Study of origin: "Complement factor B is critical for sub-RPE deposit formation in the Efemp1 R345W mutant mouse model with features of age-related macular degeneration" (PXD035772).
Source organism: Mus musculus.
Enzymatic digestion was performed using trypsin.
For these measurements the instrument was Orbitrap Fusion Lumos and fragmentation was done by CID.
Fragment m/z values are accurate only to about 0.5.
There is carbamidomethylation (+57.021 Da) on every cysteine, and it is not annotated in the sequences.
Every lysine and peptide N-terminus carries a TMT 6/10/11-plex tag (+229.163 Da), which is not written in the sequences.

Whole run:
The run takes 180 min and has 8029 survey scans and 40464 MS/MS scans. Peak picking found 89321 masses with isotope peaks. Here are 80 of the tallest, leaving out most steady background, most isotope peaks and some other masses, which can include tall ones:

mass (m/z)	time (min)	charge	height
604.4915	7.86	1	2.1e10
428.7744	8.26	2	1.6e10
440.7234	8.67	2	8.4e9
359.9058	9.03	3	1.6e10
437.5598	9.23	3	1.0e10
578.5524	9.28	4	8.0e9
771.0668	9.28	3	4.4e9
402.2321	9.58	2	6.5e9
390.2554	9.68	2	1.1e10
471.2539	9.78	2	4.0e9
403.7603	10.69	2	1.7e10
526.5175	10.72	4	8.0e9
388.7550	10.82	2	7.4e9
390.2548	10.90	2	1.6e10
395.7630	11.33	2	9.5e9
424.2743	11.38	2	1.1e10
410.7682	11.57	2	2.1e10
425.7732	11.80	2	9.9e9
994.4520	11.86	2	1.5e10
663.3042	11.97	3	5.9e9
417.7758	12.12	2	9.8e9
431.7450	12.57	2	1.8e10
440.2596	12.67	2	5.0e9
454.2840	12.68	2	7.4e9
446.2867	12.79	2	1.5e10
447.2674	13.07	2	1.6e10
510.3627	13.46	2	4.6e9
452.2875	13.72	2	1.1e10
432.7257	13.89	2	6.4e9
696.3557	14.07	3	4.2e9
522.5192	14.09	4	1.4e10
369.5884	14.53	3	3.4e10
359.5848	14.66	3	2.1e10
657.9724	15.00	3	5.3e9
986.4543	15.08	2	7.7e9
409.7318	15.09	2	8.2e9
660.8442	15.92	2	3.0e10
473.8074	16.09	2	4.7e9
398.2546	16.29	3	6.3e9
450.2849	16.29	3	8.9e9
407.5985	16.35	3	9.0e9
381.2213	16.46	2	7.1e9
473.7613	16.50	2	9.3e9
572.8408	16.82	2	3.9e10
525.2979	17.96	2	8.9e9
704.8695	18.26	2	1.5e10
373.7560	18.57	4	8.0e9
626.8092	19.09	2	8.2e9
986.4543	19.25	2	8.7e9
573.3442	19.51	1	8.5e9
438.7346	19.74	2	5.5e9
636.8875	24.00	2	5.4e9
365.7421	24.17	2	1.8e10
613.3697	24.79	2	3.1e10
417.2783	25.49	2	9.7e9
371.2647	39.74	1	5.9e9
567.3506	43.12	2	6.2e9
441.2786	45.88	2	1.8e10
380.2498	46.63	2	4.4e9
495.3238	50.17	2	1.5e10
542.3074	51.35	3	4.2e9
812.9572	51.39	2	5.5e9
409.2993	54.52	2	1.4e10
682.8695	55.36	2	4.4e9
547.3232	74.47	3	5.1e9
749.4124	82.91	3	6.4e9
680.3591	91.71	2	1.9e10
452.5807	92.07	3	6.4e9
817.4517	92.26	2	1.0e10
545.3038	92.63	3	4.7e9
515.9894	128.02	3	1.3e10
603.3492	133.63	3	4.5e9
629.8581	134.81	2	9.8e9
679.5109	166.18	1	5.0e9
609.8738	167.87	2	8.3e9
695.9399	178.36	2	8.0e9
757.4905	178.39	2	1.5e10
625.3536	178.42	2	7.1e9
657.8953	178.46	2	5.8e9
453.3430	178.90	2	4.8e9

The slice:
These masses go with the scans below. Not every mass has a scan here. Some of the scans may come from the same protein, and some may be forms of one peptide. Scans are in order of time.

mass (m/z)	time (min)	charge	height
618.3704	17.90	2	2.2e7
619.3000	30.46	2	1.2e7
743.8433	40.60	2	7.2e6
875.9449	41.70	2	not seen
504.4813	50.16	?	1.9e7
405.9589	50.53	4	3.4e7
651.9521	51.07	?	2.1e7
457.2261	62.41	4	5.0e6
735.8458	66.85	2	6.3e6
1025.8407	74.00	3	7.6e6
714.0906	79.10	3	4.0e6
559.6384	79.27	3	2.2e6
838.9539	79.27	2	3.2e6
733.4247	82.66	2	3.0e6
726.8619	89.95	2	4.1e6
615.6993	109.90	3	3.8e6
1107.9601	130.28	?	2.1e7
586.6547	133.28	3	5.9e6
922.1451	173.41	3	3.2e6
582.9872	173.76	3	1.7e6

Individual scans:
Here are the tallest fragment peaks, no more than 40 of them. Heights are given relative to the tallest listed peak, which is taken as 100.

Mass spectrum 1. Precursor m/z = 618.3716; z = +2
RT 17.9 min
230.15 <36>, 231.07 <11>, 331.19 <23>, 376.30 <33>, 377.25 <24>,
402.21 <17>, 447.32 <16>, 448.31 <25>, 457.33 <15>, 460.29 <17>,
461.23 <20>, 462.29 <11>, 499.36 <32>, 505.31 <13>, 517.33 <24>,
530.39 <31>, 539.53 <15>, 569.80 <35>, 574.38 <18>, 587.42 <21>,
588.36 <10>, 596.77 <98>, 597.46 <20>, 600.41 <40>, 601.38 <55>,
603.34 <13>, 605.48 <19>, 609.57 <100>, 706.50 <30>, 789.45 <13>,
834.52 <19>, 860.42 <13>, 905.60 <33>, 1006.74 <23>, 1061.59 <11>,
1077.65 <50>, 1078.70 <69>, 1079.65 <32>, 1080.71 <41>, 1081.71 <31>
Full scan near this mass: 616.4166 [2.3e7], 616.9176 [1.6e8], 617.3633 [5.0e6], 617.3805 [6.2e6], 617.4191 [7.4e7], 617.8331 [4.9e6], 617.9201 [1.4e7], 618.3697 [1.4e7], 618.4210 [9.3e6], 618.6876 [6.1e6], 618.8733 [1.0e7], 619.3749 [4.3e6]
Leading candidate: TAQTGTAK
Confidence: 90%
Interpreted peaks: 609.57 = precursor-H2O++; 376.30 = y1; 905.60 = y7; 530.39 = b3; 706.50 = y5; 331.19 = b1; 587.42 = y4-H2O; 605.48 = y4; 834.52 = y6; 402.21 = b2; 447.32 = y2; 860.42 = b7; 789.45 = b6; 588.36 = y4-H2O M+1

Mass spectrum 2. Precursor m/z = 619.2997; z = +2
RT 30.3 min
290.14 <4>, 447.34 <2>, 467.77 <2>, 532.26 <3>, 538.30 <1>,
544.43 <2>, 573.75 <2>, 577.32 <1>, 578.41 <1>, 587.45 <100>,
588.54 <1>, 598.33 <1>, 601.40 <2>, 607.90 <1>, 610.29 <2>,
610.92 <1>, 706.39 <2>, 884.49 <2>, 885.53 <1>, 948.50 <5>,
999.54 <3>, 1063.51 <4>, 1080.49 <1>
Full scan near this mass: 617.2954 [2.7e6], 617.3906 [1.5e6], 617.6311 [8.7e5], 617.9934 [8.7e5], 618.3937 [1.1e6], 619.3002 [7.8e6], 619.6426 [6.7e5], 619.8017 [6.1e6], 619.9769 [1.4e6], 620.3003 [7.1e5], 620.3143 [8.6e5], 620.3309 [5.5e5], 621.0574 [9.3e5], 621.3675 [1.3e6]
Leading candidate: AM(ox)EELEDR
Confidence: 90%
Interpreted peaks: 948.50 = b6; 1063.51 = b7; 290.14 = y2; 532.26 = y4; 706.39 = b4; 577.32 = b3

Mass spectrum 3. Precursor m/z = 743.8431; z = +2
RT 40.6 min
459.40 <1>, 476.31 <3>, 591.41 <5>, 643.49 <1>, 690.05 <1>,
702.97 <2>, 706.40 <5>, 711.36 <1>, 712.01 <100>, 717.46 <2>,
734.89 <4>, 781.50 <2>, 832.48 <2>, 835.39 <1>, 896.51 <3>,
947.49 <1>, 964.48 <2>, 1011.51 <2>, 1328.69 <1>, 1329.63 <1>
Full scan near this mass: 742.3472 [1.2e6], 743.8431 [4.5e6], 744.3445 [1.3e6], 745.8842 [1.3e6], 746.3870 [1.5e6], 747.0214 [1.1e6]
Leading candidate: MDDDEEM(ox)K
Confidence: 90%
Interpreted peaks: 591.41 = b3; 706.40 = b4; 734.89 = precursor-H2O++; 476.31 = b2; 896.51 = y5; 964.48 = b6; 835.39 = b5

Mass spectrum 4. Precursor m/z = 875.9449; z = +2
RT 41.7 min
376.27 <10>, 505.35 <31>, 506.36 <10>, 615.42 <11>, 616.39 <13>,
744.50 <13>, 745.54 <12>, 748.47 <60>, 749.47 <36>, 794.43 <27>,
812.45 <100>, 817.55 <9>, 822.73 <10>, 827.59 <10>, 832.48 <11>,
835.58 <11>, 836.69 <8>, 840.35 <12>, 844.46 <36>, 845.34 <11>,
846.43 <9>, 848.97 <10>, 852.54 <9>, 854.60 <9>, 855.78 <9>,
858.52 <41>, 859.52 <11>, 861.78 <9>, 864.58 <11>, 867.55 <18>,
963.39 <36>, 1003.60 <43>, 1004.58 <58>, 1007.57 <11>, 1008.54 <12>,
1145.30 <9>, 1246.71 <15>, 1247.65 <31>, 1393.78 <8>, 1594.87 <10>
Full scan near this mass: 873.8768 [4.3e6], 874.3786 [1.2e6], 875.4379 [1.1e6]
Leading candidate: ESGIQGSN(deam)GADEK
Confidence: 70%
Other possibilities: anything else 30%
Interpreted peaks: 748.47 = y5; 1003.60 = b8; 749.47 = y5 M+1; 505.35 = y2; 1246.71 = b11; 616.39 = b4; 744.50 = b5; 1007.57 = y8; 506.36 = y2 M+1; 376.27 = y1

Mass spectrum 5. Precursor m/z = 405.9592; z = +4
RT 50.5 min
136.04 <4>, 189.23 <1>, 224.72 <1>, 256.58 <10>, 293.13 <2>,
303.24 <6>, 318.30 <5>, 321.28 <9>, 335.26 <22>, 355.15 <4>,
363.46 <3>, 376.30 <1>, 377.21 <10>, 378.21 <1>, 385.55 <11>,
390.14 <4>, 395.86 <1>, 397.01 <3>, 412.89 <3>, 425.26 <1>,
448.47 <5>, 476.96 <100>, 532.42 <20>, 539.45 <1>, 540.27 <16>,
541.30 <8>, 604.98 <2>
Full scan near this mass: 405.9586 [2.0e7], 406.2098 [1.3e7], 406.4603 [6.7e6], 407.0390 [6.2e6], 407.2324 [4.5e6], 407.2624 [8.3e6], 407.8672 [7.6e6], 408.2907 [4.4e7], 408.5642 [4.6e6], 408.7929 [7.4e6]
Leading candidate: M(ox)YEGAYHVLHR
Confidence: 99%
Interpreted peaks: 476.96 = y8++; 335.26 = b3++; 532.42 = y9-H2O++; 540.27 = b2; 377.21 = b1; 448.47 = y7++; 318.30 = y8+++; 136.04 = Imm-Y; 390.14 = b5-H2O++; 412.89 = y6++; 378.21 = b1 M+1

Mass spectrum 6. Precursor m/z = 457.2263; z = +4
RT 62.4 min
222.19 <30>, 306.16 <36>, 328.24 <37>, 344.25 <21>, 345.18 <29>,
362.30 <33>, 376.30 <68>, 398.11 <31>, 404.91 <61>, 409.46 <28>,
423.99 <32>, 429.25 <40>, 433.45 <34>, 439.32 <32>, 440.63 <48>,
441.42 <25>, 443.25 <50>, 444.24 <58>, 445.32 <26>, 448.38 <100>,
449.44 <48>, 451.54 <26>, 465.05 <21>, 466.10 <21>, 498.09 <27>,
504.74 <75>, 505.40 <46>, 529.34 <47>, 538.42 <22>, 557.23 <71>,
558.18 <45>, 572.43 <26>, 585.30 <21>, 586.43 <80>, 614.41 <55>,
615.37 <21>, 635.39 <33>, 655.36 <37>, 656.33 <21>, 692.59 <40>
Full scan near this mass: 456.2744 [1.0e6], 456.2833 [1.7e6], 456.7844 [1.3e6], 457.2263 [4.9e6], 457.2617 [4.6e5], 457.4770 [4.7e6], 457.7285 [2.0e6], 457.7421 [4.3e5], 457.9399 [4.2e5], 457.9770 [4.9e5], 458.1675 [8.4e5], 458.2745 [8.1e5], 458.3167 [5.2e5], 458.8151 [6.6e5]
Leading candidate: DVLGHEQYPDHMR
Confidence: 99%
Interpreted peaks: 586.43 = b8++; 504.74 = b7++; 376.30 = b5++; 444.24 = b2; 614.41 = b4; 443.25 = y3; 440.63 = b6++; 529.34 = a3; 692.59 = b10++; 655.36 = y5; 306.16 = y2; 635.39 = y10++; 222.19 = y3++; 345.18 = b1; 538.42 = y8++; 615.37 = b4 M+1; 656.33 = y5 M+1

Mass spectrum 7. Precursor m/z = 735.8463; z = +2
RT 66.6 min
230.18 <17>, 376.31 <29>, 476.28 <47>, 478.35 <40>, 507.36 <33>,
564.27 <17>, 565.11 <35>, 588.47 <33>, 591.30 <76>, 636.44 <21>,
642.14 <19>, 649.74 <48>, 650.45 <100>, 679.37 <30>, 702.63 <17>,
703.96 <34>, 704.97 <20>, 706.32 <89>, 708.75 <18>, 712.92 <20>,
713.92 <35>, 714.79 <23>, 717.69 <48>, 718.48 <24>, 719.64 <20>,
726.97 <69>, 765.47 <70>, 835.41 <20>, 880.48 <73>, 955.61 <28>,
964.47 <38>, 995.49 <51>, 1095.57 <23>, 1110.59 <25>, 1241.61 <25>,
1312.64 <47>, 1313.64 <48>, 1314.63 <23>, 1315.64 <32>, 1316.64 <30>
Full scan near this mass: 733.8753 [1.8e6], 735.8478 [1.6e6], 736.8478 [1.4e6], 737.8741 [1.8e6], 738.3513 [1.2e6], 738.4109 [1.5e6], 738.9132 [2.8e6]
Relative to scan 3, the neutral mass is about 15.99 Da lighter. Recurring here: that scan's b2, b3, b4, b5 and b6. Shifted by that mass: scan 3's y5 to 880.48.
Leading candidate: MDDDEEMK
Confidence: 99%
Interpreted peaks: 706.32 = b4; 591.30 = b3; 880.48 = y5; 765.47 = y4; 726.97 = precursor-H2O++; 995.49 = y6; 476.28 = b2; 964.47 = b6; 507.36 = y2; 376.31 = y1; 1110.59 = y7; 1095.57 = b7; 636.44 = y3; 835.41 = b5

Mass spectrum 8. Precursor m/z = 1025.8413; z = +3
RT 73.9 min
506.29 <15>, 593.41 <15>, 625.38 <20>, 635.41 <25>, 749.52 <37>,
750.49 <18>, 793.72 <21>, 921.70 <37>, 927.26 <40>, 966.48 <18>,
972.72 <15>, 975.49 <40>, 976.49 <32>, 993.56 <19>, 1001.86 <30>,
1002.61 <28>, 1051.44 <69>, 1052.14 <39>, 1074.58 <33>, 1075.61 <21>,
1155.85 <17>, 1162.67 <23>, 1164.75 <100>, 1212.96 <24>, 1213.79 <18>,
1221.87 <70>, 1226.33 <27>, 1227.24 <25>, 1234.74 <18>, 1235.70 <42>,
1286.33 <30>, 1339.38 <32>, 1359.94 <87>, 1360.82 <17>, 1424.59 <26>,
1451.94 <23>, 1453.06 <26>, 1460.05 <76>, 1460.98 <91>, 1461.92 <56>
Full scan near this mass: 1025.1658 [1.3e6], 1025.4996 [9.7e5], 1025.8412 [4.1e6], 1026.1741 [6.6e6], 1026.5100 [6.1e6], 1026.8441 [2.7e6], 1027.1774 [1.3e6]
Leading candidate: EFENPEVPREEQQPQQQQPQPQR
Confidence: 90%
Interpreted peaks: 1051.44 = y17++; 975.49 = b6; 749.52 = b4; 921.70 = b13++; 1074.58 = b7; 1001.86 = y16++; 1226.33 = b18++; 635.41 = b3; 1075.61 = b7 M+1; 793.72 = b11++; 625.38 = y5; 750.49 = b4 M+1; 1234.74 = y10; 506.29 = b2

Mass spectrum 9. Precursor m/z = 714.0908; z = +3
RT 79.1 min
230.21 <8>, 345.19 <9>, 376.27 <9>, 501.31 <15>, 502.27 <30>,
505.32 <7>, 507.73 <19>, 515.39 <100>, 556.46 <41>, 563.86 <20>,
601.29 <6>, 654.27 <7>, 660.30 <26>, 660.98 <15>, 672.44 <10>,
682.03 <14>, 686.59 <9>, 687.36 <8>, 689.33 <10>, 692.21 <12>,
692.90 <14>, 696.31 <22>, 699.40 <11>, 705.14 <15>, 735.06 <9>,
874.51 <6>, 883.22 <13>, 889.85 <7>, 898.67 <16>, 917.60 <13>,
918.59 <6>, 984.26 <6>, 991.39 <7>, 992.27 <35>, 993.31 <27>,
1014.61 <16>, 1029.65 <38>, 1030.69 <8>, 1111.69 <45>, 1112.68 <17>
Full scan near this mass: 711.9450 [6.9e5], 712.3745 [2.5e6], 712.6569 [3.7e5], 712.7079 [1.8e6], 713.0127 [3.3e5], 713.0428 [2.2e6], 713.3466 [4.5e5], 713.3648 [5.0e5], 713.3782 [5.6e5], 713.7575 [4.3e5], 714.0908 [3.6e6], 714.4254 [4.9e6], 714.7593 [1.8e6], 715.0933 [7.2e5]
Leading candidate: DQQAKPPPTTLEK
Confidence: 99%
Interpreted peaks: 515.39 = b5++; 1111.69 = y8; 556.46 = y8++; 1029.65 = b5; 563.86 = b6++; 507.73 = y7++; 1112.68 = y8 M+1; 898.67 = y12++; 1014.61 = y7; 660.98 = b8++; 917.60 = y6; 883.22 = b12++; 672.44 = b4; 735.06 = y9++; 376.27 = y1; 345.19 = b1; 1030.69 = b5 M+1; 505.32 = y2; 654.27 = b4-H2O; 601.29 = b3; 918.59 = y6 M+1

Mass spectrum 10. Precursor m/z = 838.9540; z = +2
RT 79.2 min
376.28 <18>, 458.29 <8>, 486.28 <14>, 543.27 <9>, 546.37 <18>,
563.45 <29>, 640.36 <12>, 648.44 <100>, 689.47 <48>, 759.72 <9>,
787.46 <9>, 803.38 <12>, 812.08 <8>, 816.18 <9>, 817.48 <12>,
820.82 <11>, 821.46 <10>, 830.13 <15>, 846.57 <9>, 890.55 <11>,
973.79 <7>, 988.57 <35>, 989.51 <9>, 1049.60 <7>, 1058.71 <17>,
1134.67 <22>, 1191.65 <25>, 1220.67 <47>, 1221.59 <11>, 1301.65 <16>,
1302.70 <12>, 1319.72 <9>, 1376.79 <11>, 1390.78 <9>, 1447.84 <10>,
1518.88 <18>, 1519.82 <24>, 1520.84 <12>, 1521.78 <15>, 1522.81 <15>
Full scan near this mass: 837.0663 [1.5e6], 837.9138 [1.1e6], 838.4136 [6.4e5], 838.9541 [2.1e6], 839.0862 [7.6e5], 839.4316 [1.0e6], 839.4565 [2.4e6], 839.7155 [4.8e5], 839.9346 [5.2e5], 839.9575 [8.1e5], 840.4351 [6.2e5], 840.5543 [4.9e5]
Leading candidate: AGQGPFSNPSEK
Confidence: 99%
Interpreted peaks: 689.47 = y4; 988.57 = b8; 1191.65 = y9; 1134.67 = y8; 376.28 = y1; 1301.65 = b11; 830.13 = precursor-H2O++; 486.28 = b3; 803.38 = y5; 640.36 = b5; 890.55 = y6; 1376.79 = y11; 787.46 = b6; 989.51 = b8 M+1; 543.27 = b4; 1319.72 = y10; 458.29 = a3

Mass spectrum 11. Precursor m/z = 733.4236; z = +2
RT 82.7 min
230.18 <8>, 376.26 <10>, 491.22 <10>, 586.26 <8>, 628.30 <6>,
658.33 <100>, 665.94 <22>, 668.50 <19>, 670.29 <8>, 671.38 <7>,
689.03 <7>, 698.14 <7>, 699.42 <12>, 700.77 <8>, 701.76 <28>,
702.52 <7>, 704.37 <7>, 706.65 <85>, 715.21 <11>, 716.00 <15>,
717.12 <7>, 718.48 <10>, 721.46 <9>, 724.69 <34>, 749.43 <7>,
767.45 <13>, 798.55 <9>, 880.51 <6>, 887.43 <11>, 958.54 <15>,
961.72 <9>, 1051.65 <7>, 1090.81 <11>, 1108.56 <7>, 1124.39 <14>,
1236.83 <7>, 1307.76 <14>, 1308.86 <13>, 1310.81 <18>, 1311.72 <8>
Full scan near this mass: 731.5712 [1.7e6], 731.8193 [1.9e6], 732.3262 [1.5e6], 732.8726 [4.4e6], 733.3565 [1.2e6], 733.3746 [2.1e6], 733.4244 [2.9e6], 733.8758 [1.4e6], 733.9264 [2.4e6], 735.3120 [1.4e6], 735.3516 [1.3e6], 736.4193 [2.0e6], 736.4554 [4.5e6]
Leading candidate: ANGNIVYEK
Confidence: 99%
Interpreted peaks: 724.69 = precursor-H2O++; 668.50 = y3; 767.45 = y4; 699.42 = b5; 1090.81 = b8; 376.26 = y1; 961.72 = b7; 798.55 = b6; 586.26 = b4; 1051.65 = y7; 749.43 = y4-H2O; 880.51 = y5

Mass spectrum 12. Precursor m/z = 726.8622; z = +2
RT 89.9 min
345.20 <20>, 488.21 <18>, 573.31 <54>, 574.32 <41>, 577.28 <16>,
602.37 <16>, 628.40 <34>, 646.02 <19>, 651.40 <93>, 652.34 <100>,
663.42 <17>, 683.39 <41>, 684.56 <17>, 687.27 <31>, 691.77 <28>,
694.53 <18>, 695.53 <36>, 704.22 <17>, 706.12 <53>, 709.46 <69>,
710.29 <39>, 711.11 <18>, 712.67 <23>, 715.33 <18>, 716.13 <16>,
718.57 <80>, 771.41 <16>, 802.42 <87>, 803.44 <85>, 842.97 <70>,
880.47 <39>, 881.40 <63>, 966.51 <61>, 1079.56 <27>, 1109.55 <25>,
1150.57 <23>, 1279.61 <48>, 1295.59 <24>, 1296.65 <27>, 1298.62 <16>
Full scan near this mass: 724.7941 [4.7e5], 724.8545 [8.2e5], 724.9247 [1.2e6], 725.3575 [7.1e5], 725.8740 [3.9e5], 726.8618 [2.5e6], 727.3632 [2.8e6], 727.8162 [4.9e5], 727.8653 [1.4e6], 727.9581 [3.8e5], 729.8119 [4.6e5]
Leading candidate: DIDNDYLAER
Confidence: 98%
Interpreted peaks: 651.40 = y5; 802.42 = b5; 573.31 = b3; 880.47 = y7; 687.27 = b4; 345.20 = b1; 488.21 = y4

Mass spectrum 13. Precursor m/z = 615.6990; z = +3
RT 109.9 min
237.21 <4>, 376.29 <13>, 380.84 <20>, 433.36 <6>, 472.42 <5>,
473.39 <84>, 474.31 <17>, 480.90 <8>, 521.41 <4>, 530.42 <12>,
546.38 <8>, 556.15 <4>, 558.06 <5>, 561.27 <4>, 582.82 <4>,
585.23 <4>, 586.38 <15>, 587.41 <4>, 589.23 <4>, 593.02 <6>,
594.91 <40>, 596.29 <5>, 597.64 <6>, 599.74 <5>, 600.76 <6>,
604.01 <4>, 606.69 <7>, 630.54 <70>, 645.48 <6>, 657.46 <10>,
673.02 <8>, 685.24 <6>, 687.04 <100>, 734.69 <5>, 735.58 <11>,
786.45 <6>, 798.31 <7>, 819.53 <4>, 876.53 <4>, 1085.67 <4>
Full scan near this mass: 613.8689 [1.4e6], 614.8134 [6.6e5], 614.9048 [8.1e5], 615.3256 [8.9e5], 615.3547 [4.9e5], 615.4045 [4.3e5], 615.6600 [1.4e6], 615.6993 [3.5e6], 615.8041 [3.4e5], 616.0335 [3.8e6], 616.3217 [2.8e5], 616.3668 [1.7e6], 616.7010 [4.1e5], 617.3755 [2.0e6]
Leading candidate: RGTTDLSVEALPK
Confidence: 99%
Interpreted peaks: 687.04 = b11++; 473.39 = y2; 630.54 = b10++; 594.91 = b9++; 380.84 = b5++; 474.31 = y2 M+1; 586.38 = y3; 376.29 = y1; 530.42 = b8++; 735.58 = b12++; 657.46 = y4; 480.90 = b7++; 786.45 = y5; 645.48 = b4; 521.41 = b8-H2O++; 1085.67 = y8; 587.41 = y3 M+1; 237.21 = y2++

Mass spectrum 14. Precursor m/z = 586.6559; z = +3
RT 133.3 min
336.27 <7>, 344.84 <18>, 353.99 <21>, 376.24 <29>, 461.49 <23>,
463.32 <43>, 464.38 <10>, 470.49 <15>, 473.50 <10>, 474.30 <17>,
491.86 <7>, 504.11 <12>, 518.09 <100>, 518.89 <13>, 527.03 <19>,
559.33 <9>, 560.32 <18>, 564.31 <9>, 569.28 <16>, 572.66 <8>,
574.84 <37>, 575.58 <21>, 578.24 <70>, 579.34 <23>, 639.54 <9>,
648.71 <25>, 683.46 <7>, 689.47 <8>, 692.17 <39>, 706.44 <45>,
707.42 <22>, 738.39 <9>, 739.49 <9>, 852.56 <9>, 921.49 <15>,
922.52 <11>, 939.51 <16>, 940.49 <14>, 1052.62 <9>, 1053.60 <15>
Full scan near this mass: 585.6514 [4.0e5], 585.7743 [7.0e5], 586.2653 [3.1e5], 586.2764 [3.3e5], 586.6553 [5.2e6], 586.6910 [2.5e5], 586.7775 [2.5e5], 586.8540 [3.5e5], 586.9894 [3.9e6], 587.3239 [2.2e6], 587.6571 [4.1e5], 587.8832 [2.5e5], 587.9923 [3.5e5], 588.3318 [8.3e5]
Leading candidate: FM(ox)ITGGSLQDSK
Confidence: 99%
Interpreted peaks: 518.09 = b8-H2O++; 578.24 = y3; 706.44 = y4; 463.32 = y2; 692.17 = b11++; 376.24 = y1; 461.49 = b7-H2O++; 579.34 = y3 M+1; 707.42 = y4 M+1; 353.99 = y4++; 527.03 = b8++; 560.32 = y3-H2O; 939.51 = b7; 470.49 = b7++; 921.49 = b7-H2O; 922.52 = b7-H2O M+1; 464.38 = y2 M+1; 738.39 = b4; 1052.62 = b8; 639.54 = b10-H2O++; 852.56 = b6; 689.47 = y4-NH3

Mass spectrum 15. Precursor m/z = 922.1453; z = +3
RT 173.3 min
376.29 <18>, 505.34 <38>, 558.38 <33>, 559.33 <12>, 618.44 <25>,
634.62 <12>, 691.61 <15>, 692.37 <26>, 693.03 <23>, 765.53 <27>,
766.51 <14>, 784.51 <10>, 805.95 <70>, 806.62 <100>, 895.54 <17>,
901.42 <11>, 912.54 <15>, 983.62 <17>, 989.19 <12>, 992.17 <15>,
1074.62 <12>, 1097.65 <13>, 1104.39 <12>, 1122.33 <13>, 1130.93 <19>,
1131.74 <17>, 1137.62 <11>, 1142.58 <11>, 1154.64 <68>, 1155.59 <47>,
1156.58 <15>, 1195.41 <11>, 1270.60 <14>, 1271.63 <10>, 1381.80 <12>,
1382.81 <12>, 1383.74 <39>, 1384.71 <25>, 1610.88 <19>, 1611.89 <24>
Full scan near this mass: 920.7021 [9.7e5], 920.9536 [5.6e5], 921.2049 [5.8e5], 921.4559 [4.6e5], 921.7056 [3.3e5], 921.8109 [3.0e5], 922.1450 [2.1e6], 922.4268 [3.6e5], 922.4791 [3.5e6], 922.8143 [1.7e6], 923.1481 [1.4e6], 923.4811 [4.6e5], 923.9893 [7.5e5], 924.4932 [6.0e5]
Leading candidate: LSQPEDQDQINIGNAM(ox)FIEK
Confidence: 99%
Interpreted peaks: 805.95 = b12++; 1154.64 = y8; 1155.59 = y8 M+1; 1383.74 = b10; 505.34 = y2; 558.38 = b3; 765.53 = y4; 692.37 = b10++; 1384.71 = b10 M+1; 618.44 = y3; 1610.88 = b12; 1130.93 = b18++; 376.29 = y1; 983.62 = y6; 895.54 = y5-NH3; 691.61 = y10++; 912.54 = y5; 1270.60 = b9; 1097.65 = y7; 1382.81 = y10 M+1; 1104.39 = y17++; 559.33 = b3 M+1; 1381.80 = y10; 634.62 = y9++; 1195.41 = b19++; 1137.62 = y8-NH3; 1142.58 = b8; 784.51 = b5; 1271.63 = b9 M+1

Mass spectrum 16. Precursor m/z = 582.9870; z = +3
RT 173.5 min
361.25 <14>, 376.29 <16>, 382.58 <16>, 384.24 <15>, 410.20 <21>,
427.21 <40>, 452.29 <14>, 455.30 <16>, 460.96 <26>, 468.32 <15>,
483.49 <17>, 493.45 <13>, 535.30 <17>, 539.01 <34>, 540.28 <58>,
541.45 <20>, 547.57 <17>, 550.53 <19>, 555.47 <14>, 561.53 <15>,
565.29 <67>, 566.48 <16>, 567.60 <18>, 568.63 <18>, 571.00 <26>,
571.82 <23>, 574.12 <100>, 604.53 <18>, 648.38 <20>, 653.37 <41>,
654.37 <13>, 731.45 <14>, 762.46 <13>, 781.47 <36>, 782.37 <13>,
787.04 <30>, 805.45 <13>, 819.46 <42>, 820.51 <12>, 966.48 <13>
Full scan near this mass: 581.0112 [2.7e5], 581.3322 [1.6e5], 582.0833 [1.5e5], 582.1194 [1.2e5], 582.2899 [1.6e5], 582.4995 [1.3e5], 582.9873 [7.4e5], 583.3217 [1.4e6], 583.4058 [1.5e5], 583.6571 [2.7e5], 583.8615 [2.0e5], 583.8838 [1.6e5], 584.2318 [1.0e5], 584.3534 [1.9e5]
Leading candidate: FGTLNGFQILHDR
Confidence: 99%
Interpreted peaks: 540.28 = y4; 819.46 = b6; 653.37 = y5; 427.21 = y3; 781.47 = y6; 539.01 = b8-H2O++; 787.04 = b12++; 410.20 = b6++ or y3-NH3; 648.38 = b4; 541.45 = y4 M+1; 550.53 = y9++; 604.53 = b9++; 535.30 = b3; 493.45 = y8++; 654.37 = y5 M+1; 782.37 = y6 M+1; 762.46 = b5; 966.48 = b7; 820.51 = b6 M+1

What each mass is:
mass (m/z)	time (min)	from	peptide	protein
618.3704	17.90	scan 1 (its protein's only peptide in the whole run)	TAQTGTAK	Muc4 (rests on one peptide)
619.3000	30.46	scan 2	AM(ox)EELEDR	Myof
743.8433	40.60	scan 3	MDDDEEM(ox)K	Usp9x (or a close relative)
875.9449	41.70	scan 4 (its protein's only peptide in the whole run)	ESGIQGSN(deam)GADEK (uncertain)	Slc39a12, if the peptide is right (rests on one peptide)
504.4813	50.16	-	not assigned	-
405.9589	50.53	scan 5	M(ox)YEGAYHVLHR	Mgll
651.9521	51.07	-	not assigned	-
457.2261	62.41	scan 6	DVLGHEQYPDHMR	Gpnmb
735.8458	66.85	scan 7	MDDDEEMK	Usp9x (or a close relative)
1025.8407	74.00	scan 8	EFENPEVPREEQQPQQQQPQPQR	Rad21
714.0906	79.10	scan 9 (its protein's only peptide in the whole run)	DQQAKPPPTTLEK	Slc39a12 (rests on one peptide)
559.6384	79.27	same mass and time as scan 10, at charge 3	AGQGPFSNPSEK	Speg
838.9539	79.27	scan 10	AGQGPFSNPSEK	Speg
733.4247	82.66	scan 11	ANGNIVYEK	Gpnmb
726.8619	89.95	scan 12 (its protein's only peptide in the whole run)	DIDNDYLAER	Tbck (rests on one peptide)
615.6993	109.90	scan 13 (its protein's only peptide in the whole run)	RGTTDLSVEALPK	Esf1 (rests on one peptide)
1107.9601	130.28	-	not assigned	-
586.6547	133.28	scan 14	FM(ox)ITGGSLQDSK	Tatdn1
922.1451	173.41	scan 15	LSQPEDQDQINIGNAM(ox)FIEK	Serpina3k (or a close relative)
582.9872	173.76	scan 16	FGTLNGFQILHDR	Usp9x (or a close relative)

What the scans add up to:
- Scans 3, 7 and 16: 2 peptides of Ubiquitin carboxyl-terminal hydrolase 9X (Usp9x, P70398). These scans cover residues 228-240 and 1910-1917 of its 2559 residues. Each could also come from a close relative.
- Scans 6 and 11: 2 peptides of Transmembrane glycoprotein NMB (Gpnmb, Q99P91). These scans cover residues 27-39 and 110-118 of its 574 residues.